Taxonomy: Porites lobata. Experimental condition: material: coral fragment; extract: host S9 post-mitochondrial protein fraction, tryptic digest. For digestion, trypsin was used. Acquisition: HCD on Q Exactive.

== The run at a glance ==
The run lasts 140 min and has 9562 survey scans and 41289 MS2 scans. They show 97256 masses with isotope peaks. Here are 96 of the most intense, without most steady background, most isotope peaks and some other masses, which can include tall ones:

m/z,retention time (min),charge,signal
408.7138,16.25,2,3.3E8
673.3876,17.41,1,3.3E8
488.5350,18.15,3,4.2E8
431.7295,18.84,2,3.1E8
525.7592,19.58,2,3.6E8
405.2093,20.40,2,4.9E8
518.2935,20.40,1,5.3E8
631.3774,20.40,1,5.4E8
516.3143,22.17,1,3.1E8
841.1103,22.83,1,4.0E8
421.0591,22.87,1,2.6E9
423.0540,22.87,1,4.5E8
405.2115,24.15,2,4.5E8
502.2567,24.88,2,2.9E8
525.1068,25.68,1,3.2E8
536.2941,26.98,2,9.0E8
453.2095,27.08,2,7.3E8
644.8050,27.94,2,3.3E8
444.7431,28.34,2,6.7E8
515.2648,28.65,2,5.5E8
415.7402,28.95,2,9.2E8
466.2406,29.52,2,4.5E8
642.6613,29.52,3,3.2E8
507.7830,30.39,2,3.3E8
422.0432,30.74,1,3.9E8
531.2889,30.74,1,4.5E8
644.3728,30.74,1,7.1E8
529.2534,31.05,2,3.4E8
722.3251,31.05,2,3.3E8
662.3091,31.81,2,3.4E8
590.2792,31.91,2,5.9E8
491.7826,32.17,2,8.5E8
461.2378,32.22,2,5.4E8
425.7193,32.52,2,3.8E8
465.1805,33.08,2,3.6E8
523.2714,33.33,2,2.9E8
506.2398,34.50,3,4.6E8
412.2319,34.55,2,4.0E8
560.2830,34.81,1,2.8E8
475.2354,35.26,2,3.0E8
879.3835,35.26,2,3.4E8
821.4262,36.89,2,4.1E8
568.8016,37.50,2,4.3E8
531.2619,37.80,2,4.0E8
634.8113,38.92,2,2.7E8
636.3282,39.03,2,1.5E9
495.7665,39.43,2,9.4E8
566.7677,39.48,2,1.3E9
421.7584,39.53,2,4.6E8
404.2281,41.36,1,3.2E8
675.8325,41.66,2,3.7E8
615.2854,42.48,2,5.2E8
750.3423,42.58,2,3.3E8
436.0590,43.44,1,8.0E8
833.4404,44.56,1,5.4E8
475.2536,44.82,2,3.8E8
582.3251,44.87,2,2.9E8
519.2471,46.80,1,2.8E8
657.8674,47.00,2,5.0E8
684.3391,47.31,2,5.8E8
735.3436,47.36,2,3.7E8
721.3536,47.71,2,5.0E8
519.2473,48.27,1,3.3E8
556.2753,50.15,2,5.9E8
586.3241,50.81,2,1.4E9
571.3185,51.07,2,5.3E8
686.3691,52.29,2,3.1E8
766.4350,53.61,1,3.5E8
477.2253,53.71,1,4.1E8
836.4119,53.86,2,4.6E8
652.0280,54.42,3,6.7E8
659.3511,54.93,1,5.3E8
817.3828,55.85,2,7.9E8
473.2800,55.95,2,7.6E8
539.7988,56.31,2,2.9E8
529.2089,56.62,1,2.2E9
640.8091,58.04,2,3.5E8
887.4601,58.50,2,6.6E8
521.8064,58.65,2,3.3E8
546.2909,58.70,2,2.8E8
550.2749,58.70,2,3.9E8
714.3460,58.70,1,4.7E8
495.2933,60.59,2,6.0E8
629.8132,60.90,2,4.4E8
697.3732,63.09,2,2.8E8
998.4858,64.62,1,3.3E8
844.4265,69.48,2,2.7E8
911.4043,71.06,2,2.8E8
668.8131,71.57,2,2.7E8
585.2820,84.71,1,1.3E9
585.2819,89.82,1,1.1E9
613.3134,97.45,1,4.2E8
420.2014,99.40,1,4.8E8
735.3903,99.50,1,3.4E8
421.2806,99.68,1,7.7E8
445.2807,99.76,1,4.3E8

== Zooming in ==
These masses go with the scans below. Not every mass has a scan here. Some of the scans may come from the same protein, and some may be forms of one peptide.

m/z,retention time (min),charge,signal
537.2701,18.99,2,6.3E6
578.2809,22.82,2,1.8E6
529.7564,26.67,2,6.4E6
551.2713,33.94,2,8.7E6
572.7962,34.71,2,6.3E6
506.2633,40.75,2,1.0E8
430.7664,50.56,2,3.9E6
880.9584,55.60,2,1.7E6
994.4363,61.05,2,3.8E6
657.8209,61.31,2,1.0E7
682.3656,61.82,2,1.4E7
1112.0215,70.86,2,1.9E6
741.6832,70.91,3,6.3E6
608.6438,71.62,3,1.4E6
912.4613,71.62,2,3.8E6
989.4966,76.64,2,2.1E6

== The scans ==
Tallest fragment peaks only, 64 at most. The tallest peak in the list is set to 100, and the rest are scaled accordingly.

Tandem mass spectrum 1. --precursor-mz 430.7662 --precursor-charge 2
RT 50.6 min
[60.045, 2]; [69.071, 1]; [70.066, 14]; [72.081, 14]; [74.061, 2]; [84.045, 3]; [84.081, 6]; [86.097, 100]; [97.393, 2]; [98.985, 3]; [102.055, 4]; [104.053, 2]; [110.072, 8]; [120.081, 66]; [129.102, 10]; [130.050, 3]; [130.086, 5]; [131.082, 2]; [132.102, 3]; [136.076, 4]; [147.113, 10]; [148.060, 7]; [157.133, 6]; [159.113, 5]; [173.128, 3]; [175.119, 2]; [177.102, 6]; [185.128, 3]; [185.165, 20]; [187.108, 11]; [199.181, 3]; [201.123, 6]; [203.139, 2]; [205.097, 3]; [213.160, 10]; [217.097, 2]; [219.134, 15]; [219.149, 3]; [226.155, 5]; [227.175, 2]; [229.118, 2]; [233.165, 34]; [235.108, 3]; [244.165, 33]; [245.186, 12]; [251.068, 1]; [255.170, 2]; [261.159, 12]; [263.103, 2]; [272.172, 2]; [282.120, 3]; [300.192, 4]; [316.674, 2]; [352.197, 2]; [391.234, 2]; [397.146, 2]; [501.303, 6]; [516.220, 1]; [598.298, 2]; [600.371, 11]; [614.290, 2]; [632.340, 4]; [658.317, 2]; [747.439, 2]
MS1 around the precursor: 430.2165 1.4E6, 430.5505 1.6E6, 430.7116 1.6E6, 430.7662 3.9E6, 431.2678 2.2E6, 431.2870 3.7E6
Marked peaks:
147.113 → y1 +K
244.165 → y2 +P
501.303 → y5 +GSI
600.371 → y6 +V
747.439 → y7 +F
261.159 → b2 +LF
129.102 → y1-H2O
130.086 → y1-NH3
226.155 → y2-H2O
233.165 → a2
173.128 → SI-CO internal
201.123 → SI internal
60.045 → S immonium
70.066 → P immonium
72.081 → V immonium
84.081 → K-NH3 immonium
86.097 → L/I immonium
120.081 → F immonium
Call: LFVGSIPK
Estimated confidence: 75%
Other candidates: something else 25%
From: RRM domain-containing protein (PLOB_00000107, A0ABN8MT15), if the peptide is right

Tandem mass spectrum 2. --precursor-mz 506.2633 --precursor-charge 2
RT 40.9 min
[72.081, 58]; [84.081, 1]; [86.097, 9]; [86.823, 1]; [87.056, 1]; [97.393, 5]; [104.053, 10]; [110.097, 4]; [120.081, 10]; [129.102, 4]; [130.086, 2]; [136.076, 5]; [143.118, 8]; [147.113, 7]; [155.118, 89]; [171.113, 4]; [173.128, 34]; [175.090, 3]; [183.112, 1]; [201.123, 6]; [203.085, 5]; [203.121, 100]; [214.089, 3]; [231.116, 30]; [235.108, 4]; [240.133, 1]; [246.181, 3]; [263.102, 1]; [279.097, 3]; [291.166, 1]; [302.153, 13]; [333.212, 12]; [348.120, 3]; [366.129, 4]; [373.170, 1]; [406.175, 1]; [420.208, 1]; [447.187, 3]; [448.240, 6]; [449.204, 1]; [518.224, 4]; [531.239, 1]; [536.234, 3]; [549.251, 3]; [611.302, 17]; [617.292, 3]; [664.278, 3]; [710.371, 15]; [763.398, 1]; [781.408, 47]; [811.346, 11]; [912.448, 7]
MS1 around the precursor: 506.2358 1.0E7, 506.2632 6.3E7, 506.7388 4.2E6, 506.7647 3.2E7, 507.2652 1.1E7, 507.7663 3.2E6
Marked peaks: none
Call: none found
Part of the spectrum fits: SLFDEEGSK [z=2] - y1 147.113, b2 201.123, y3 291.166, y4 420.208, y5 549.251, y6 664.278, y7 811.346

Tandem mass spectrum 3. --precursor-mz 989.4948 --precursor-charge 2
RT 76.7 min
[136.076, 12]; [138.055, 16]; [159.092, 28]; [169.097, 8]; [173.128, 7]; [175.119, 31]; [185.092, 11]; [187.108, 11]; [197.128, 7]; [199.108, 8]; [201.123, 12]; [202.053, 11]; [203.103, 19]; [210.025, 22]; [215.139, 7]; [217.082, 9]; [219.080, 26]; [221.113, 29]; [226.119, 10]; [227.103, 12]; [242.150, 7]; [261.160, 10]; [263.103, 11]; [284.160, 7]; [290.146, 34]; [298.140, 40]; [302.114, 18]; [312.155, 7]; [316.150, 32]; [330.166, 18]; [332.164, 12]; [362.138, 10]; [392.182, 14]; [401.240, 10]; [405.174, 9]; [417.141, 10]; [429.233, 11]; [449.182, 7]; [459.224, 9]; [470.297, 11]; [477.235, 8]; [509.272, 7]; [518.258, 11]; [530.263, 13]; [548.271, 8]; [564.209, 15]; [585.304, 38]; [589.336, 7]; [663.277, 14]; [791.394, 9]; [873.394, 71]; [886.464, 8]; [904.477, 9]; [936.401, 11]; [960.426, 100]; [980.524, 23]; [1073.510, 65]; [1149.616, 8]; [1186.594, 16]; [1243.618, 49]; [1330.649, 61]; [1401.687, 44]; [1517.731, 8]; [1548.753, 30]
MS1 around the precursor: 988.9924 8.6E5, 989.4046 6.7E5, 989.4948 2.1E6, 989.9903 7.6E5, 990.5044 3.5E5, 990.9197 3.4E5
Marked peaks:
175.119 → y1 +R
290.146 → y2 +D
405.174 → y3 +D
518.258 → y4 +L
873.394 → y7 +PEE
960.426 → y8 +S
1073.510 → y9 +L
1186.594 → y10 +L
1243.618 → y11 +G
1330.649 → y12 +S
1401.687 → y13 +A
1548.753 → y14 +F
187.108 → b2 +VS
316.150 → b3 +E
429.233 → b4 +I
791.394 → b8
904.477 → b9 +L
169.097 → b2-H2O
298.140 → b3-H2O
886.464 → b9-H2O
401.240 → a4
173.128 → LS-CO internal
185.092 → SP internal
199.108 → PE-CO internal
201.123 → LS internal
217.082 → SE internal
227.103 → PE internal
261.160 → IF internal
312.155 → SEI-H2O internal
330.166 → SEI internal
477.235 → SEIF internal
Call: VSEIFASGLLSPEELDDR as its M+1 isotope
Estimated confidence: 99%
From: RRM domain-containing protein (PLOB_00000107, A0ABN8MT15)

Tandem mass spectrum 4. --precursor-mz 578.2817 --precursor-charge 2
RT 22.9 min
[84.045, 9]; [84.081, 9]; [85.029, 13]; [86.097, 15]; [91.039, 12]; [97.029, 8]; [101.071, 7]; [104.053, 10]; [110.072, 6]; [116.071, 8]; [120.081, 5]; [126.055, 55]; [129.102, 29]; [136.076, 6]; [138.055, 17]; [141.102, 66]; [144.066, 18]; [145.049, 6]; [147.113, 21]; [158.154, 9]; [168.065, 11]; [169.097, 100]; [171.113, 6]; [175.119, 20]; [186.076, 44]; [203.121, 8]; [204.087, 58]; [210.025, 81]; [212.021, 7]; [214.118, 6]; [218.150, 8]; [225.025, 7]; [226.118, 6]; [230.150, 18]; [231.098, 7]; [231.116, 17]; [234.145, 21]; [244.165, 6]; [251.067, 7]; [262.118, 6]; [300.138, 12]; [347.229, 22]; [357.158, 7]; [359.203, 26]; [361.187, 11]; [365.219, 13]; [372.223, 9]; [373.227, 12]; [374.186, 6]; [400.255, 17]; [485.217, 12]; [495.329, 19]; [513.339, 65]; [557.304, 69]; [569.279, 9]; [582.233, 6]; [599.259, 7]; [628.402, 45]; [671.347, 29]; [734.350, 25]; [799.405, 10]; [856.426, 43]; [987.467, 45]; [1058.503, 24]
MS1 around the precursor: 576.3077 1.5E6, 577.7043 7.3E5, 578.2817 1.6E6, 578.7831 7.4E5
Marked peaks:
175.119 → y1 +R
359.203 → y3 +PS
557.304 → y5 +PT
671.347 → y6 +N
799.405 → y7 +Q
856.426 → y8 +G
987.467 → y9 +M
1058.503 → y10 +A
169.097 → b2 +PA
300.138 → b3 +M
357.158 → b4 +G
485.217 → b5 +Q
599.259 → b6 +N
582.233 → b6-NH3
141.102 → a2
569.279 → p-H2O²⁺
84.045 → Q-NH3 immonium
101.071 → Q immonium
104.053 → M immonium
Call: PAMGQNPTPSR
Estimated confidence: 99%
From: Microtubule-associated protein RP/EB family member 1 (PLOB_00017701, A0ABN8NI21)

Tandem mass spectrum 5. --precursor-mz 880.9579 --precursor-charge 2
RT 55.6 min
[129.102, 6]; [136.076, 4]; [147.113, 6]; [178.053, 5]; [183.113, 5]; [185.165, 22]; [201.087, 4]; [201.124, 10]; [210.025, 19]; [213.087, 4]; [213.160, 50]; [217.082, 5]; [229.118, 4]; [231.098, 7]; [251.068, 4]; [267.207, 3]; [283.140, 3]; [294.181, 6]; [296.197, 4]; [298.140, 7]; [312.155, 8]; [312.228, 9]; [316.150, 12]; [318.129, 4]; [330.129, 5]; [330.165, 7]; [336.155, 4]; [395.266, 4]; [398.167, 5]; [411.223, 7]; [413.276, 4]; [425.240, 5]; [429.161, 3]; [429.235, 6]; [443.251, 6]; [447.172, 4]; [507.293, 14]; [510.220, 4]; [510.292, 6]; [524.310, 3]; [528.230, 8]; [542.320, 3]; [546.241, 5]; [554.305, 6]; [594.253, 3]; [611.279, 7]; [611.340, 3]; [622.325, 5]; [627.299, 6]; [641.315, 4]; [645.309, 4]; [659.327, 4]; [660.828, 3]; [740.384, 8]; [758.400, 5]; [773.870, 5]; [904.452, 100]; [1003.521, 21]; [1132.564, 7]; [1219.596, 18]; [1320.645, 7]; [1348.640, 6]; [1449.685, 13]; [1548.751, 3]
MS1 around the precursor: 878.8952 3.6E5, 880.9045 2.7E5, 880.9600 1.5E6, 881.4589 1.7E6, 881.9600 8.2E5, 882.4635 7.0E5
Marked peaks:
147.113 → y1 +K
294.181 → y2 +F
507.293 → y5 +GGV
622.325 → y6 +D
904.452 → y9 +PAN
1003.521 → y10 +V
1132.564 → y11 +E
1219.596 → y12 +S
1348.640 → y13 +E
1449.685 → y14 +T
1548.751 → y15 +V
213.160 → b2 +VL
312.228 → b3 +V
413.276 → b4 +T
542.320 → b5 +E
758.400 → b7 +SE
129.102 → y1-H2O
395.266 → b4-H2O
524.310 → b5-H2O
611.340 → b6-H2O
740.384 → b7-H2O
185.165 → a2
183.113 → VT-H2O internal
201.124 → VT internal
213.087 → TE-H2O internal
217.082 → ES internal
229.118 → EV internal
231.098 → TE internal
283.140 → PAN internal
298.140 → SEV-H2O internal
312.155 → VTE-H2O internal
316.150 → SEV internal
318.129 → TES internal
330.165 → VTE internal
398.167 → PAND internal
443.251 → LVTE internal
447.172 → TESE internal
Call: VLVTESEVPANDGGVFK
Estimated confidence: 99%
From: Uncharacterized protein (PLOB_00013419, A0ABN8R2W3)

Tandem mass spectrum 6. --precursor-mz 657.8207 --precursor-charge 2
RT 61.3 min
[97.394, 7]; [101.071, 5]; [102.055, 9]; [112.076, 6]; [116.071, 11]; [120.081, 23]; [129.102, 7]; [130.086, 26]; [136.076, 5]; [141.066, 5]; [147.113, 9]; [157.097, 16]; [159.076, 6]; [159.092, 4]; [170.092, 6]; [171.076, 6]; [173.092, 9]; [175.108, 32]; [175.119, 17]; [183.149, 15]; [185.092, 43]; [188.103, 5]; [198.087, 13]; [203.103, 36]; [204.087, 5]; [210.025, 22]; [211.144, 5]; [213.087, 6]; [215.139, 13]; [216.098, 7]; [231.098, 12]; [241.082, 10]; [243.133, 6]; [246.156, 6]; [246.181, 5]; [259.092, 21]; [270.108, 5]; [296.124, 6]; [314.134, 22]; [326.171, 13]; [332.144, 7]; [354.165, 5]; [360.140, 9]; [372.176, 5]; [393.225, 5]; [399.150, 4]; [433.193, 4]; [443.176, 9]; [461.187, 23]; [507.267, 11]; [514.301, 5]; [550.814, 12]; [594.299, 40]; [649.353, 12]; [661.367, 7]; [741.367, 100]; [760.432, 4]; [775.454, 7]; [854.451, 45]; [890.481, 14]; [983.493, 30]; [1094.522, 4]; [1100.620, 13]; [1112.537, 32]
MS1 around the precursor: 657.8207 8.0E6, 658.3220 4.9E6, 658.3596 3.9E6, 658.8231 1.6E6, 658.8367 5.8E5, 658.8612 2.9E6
Marked peaks:
175.119 → y1 +R
246.156 → y2 +A
393.225 → y3 +F
507.267 → y4 +N
594.299 → y5 +S
741.367 → y6 +F
854.451 → y7 +I
983.493 → y8 +E
1112.537 → y9 +E
203.103 → b2 +TT
332.144 → b3 +E
461.187 → b4 +E
1094.522 → y9-H2O
185.092 → b2-H2O
314.134 → b3-H2O
443.176 → b4-H2O
175.108 → a2
433.193 → a4
213.087 → TE-H2O internal
215.139 → EI-CO internal
231.098 → TE internal
241.082 → EE-H2O internal
243.133 → EI internal
259.092 → EE internal
354.165 → EEI-H2O internal
360.140 → TEE internal
372.176 → EEI internal
102.055 → E immonium
120.081 → F immonium
Call: TTEEIFSNFAR
Estimated confidence: 99%
From: L-fuconate dehydratase (PLOB_00018117, A0ABN8RCN8)

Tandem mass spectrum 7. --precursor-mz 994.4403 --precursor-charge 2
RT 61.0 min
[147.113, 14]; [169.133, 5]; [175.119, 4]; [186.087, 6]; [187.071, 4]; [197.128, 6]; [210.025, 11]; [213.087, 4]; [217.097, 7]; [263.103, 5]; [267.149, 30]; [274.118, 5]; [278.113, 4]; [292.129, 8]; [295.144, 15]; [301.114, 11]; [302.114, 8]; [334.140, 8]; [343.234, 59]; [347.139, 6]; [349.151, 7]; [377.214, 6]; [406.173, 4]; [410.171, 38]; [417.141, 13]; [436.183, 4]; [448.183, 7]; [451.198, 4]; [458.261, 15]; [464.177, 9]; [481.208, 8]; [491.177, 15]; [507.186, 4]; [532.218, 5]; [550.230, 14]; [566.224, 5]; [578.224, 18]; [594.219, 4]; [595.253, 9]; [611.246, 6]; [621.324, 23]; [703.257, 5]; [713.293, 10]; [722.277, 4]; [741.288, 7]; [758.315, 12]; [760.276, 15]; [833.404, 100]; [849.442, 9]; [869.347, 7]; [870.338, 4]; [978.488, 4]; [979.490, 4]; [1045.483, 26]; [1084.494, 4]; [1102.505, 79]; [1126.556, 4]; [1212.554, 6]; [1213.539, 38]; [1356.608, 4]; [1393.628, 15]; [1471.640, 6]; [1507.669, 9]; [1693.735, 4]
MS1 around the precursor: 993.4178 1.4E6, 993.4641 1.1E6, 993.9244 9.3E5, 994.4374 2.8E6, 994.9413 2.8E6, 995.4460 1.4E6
Marked peaks:
147.113 → y1 +K
343.234 → y3 +PV
458.261 → y4 +D
621.324 → y5 +Y
833.404 → y7 +PD
1045.483 → y9 +PD
1102.505 → y10 +G
1393.628 → y12 +YQ
1507.669 → y13 +N
1693.735 → y15 +DA
295.144 → b2 +FF
410.171 → b3 +D
481.208 → b4 +A
595.253 → b5 +N
758.315 → b6 +Y
1084.494 → y10-H2O
1212.554 → y11-H2O
1213.539 → y11-NH3
578.224 → b5-NH3
741.288 → b6-NH3
869.347 → b7-NH3
267.149 → a2
169.133 → PV-CO internal
186.087 → AN internal
187.071 → DA internal
197.128 → PV internal
213.087 → PD internal
263.103 → FD internal
278.113 → NY internal
292.129 → YQ internal
301.114 → DAN internal
334.140 → FDA internal
349.151 → ANY internal
406.173 → NYQ internal
448.183 → FDAN internal
464.177 → DANY internal
491.177 → DPDY internal
703.257 → PDPDYD internal
Call: FFDANYQGPDPDYDPVK
Estimated confidence: 99%
From: Microtubule-associated protein RP/EB family member 1 (PLOB_00017701, A0ABN8NI21)

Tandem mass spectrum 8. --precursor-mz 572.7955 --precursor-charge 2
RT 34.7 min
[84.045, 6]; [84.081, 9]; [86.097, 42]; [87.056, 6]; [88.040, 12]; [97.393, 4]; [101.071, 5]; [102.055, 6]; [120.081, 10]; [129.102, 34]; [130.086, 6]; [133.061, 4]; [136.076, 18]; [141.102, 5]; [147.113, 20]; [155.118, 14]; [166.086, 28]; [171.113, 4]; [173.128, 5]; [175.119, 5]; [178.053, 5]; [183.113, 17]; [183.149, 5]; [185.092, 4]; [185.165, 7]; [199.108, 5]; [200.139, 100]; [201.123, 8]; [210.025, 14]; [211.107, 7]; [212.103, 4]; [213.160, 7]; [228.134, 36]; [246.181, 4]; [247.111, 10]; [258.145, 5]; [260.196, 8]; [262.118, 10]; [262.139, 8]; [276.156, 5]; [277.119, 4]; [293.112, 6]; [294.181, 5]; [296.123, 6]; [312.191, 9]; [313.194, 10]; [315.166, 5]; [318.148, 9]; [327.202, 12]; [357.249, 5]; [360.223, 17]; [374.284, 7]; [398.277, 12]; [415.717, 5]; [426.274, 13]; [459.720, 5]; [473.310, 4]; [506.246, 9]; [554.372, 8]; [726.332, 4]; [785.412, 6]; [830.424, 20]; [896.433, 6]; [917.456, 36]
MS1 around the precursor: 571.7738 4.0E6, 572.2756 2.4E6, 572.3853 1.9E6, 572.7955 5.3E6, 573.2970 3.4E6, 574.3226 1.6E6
Marked peaks:
147.113 → y1 +K
276.156 → y2 +E
506.246 → y4 +TE
830.424 → y7 +PNI
415.717 → y7²⁺
917.456 → y8 +S
228.134 → b2 +NI
315.166 → b3 +S
129.102 → y1-H2O
130.086 → y1-NH3
258.145 → y2-H2O
211.107 → b2-NH3
87.056 → a1
200.139 → a2
173.128 → IS-CO internal
183.113 → IS-H2O internal
185.092 → SP internal
201.123 → IS internal
212.103 → PN internal
84.045 → E-H2O immonium
84.081 → K-NH3 immonium
86.097 → L/I immonium
102.055 → E immonium
Call: NISPNITEEK
Estimated confidence: 99%
From: RRM domain-containing protein (PLOB_00000107, A0ABN8MT15)

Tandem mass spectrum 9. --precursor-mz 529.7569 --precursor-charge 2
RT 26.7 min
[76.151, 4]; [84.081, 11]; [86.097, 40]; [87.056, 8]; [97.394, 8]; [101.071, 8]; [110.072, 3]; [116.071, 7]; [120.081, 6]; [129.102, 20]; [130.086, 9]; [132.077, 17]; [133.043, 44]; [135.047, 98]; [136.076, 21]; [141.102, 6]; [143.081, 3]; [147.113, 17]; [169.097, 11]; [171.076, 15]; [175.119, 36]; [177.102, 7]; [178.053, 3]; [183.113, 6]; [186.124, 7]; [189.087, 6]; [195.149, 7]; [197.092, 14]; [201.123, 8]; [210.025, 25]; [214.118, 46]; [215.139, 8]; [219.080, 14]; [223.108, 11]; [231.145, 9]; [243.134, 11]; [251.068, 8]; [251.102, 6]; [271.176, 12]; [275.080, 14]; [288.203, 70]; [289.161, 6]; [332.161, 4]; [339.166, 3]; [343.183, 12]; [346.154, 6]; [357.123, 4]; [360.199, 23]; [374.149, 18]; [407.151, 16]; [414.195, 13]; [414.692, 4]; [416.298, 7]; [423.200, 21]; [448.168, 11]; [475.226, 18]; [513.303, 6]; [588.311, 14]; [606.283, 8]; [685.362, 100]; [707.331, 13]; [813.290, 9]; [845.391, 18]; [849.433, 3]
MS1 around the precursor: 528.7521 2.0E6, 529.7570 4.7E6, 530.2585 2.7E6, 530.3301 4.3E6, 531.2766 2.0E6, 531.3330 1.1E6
Marked peaks:
175.119 → y1 +R
289.161 → y2 +N
360.199 → y3 +A
475.226 → y4 +D
588.311 → y5 +I
685.362 → y6 +P
343.183 → y6²⁺
845.391 → y7 +C[Carbamidomethyl]
423.200 → y7²⁺
214.118 → b2 +VN
374.149 → b3 +C[Carbamidomethyl]
414.195 → y7-H2O²⁺
197.092 → b2-NH3
357.123 → b3-NH3
186.124 → a2
346.154 → a3
86.097 → L/I immonium
87.056 → N immonium
133.043 → C(cam) immonium
Call: VNC[Carbamidomethyl]PIDANR
Estimated confidence: 99%
From: Sodefrin-like factor (PLOB_00042210, A0ABN8PEW4)

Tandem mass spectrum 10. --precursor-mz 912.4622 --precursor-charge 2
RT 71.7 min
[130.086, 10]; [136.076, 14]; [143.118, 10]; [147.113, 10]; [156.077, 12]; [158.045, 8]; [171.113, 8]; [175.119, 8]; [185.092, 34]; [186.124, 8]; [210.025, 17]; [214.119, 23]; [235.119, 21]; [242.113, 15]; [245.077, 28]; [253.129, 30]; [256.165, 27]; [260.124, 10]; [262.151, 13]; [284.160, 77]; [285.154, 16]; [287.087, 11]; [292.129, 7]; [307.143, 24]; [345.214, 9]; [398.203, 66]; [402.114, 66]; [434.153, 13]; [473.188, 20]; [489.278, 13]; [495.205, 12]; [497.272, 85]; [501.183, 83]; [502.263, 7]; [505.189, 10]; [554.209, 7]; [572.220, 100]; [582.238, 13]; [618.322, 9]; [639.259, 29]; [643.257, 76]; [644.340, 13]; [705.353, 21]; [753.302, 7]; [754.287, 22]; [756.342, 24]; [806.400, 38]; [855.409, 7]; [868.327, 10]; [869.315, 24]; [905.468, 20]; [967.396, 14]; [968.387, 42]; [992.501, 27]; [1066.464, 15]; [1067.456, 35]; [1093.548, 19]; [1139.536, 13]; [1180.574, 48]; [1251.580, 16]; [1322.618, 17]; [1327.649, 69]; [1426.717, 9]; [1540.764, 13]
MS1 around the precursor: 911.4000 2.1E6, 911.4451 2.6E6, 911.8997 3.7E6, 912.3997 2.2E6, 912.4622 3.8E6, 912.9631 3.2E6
Marked peaks:
175.119 → y1 +R
262.151 → y2 +S
489.278 → y4 +NL
618.322 → y5 +E
705.353 → y6 +S
806.400 → y7 +T
905.468 → y8 +V
992.501 → y9 +S
1093.548 → y10 +T
1180.574 → y11 +S
1327.649 → y12 +F
1426.717 → y13 +V
1540.764 → y14 +N
185.092 → b2 +[Acetyl]-AA
284.160 → b3 +V
398.203 → b4 +N
497.272 → b5 +V
644.340 → b6 +F
256.165 → a3
285.154 → AVN internal
Call: [Acetyl]-AAVNVFSTSVTSENLSR
Estimated confidence: 99%
From: Microtubule-associated protein RP/EB family member 1 (PLOB_00017701, A0ABN8NI21)

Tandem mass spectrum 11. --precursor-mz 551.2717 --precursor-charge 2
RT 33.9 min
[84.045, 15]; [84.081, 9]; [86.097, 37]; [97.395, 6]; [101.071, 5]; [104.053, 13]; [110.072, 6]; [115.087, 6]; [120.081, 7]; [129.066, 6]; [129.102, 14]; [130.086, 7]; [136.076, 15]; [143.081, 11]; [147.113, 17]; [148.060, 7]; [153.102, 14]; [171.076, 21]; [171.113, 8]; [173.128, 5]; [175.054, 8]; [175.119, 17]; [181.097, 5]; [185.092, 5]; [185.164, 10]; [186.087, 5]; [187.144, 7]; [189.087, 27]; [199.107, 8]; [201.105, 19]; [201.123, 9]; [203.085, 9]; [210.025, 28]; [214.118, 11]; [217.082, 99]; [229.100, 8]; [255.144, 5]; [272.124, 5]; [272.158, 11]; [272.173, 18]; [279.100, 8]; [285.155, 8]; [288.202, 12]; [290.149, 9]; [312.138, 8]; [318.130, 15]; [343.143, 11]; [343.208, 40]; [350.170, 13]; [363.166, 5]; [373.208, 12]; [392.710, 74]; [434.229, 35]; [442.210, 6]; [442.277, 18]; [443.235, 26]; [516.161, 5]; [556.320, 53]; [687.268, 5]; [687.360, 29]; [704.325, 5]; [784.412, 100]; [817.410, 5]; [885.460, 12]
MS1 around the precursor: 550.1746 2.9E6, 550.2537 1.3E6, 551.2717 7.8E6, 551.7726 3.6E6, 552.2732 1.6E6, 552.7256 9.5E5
Marked peaks:
175.119 → y1 +R
272.173 → y2 +P
343.208 → y3 +A
442.277 → y4 +V
556.320 → y5 +N
687.360 → y6 +M
784.412 → y7 +P
392.710 → y7²⁺
885.460 → y8 +T
443.235 → y8²⁺
217.082 → b2 +TD
318.130 → b3 +T
255.144 → y2-NH3
434.229 → y8-H2O²⁺
189.087 → a2
171.113 → VA internal
181.097 → TP-H2O internal
199.107 → TP internal
201.105 → PM-CO internal
214.118 → NV internal
229.100 → PM internal
285.155 → NVA internal
343.143 → PMN internal
442.210 → PMNV internal
104.053 → M immonium
Call: TDTPMNVAPR
Estimated confidence: 99%
From: Microtubule-associated protein RP/EB family member 1 (PLOB_00017701, A0ABN8NI21)

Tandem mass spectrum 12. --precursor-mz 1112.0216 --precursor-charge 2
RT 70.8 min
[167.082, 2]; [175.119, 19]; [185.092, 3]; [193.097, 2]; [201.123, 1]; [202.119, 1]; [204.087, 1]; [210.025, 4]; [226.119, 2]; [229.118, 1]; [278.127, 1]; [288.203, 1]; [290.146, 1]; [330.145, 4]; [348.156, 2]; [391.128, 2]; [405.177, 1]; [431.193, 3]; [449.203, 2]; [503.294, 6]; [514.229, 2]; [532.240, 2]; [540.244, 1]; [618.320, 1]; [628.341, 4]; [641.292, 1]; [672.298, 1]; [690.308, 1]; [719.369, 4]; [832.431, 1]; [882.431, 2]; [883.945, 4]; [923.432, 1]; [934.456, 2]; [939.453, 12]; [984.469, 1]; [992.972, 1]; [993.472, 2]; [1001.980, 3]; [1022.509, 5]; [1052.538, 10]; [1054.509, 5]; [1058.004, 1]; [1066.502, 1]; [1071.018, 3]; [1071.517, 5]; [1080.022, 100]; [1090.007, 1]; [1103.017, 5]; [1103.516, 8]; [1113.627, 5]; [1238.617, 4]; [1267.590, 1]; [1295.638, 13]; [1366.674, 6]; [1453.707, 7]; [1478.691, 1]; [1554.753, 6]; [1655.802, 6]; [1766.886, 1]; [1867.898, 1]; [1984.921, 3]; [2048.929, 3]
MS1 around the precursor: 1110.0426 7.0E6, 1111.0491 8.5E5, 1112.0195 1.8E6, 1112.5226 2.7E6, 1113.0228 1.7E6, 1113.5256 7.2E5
Marked peaks:
175.119 → y1 +R
288.203 → y2 +L
503.294 → y4 +SQ
618.320 → y5 +D
719.369 → y6 +T
882.431 → y7 +Y
939.453 → y8 +G
1052.538 → y9 +L
1238.617 → y10 +W
1295.638 → y11 +G
1366.674 → y12 +A
1453.707 → y13 +S
1554.753 → y14 +T
1655.802 → y15 +T
1001.980 → y18²⁺ +PSY
405.177 → b4
2048.929 → b19
992.972 → y18-H2O²⁺
993.472 → y18-NH3²⁺
193.097 → a2
290.146 → a3
1103.017 → p-H2O²⁺
1103.516 → p-NH3²⁺
167.082 → PS-H2O internal
185.092 → PS internal
330.145 → YPS-H2O internal
348.156 → YPS internal
449.203 → PSYT internal
Call: GYPSYTTSAGWLGYTDSQLR
Estimated confidence: 99%
From: L-fuconate dehydratase (PLOB_00018117, A0ABN8RCN8)

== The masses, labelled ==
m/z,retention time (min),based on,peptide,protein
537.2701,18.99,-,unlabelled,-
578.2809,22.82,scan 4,PAMGQNPTPSR,Microtubule-associated protein RP/EB family member 1 (A0ABN8NI21)
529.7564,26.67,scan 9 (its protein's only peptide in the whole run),VNC[Carbamidomethyl]PIDANR,Sodefrin-like factor (A0ABN8PEW4) (rests on one peptide)
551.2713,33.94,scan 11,TDTPMNVAPR,Microtubule-associated protein RP/EB family member 1 (A0ABN8NI21)
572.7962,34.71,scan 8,NISPNITEEK,RRM domain-containing protein (A0ABN8MT15)
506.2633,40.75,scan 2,unlabelled,-
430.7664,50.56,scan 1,LFVGSIPK (uncertain),"RRM domain-containing protein (A0ABN8MT15), if the peptide is right"
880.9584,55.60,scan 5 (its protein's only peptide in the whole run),VLVTESEVPANDGGVFK,Uncharacterized protein (A0ABN8R2W3) (rests on one peptide)
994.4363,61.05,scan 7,FFDANYQGPDPDYDPVK,Microtubule-associated protein RP/EB family member 1 (A0ABN8NI21)
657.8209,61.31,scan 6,TTEEIFSNFAR,L-fuconate dehydratase (A0ABN8RCN8)
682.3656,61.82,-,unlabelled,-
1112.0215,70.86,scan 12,GYPSYTTSAGWLGYTDSQLR,L-fuconate dehydratase (A0ABN8RCN8)
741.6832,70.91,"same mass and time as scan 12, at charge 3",GYPSYTTSAGWLGYTDSQLR,L-fuconate dehydratase (A0ABN8RCN8)
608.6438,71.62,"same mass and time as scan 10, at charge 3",[Acetyl]-AAVNVFSTSVTSENLSR,Microtubule-associated protein RP/EB family member 1 (A0ABN8NI21)
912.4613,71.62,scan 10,[Acetyl]-AAVNVFSTSVTSENLSR,Microtubule-associated protein RP/EB family member 1 (A0ABN8NI21)
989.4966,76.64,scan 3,VSEIFASGLLSPEELDDR as its M+1 isotope,RRM domain-containing protein (A0ABN8MT15)

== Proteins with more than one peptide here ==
- Scans 3 and 8: 2 peptides of RRM domain-containing protein (PLOB_00000107, A0ABN8MT15). These scans cover residues 19-36 and 327-336 of its 640 residues. Scan 1 may belong here too.
- Scans 4, 7, 10 and 11: 4 peptides of Microtubule-associated protein RP/EB family member 1 (PLOB_00017701, A0ABN8NI21). These scans cover residues 2-18, 115-131, 137-146 and 155-165 of its 301 residues.
- Scans 6 and 12: 2 peptides of L-fuconate dehydratase (PLOB_00018117, A0ABN8RCN8). These scans cover residues 78-88 and 184-203 of its 443 residues.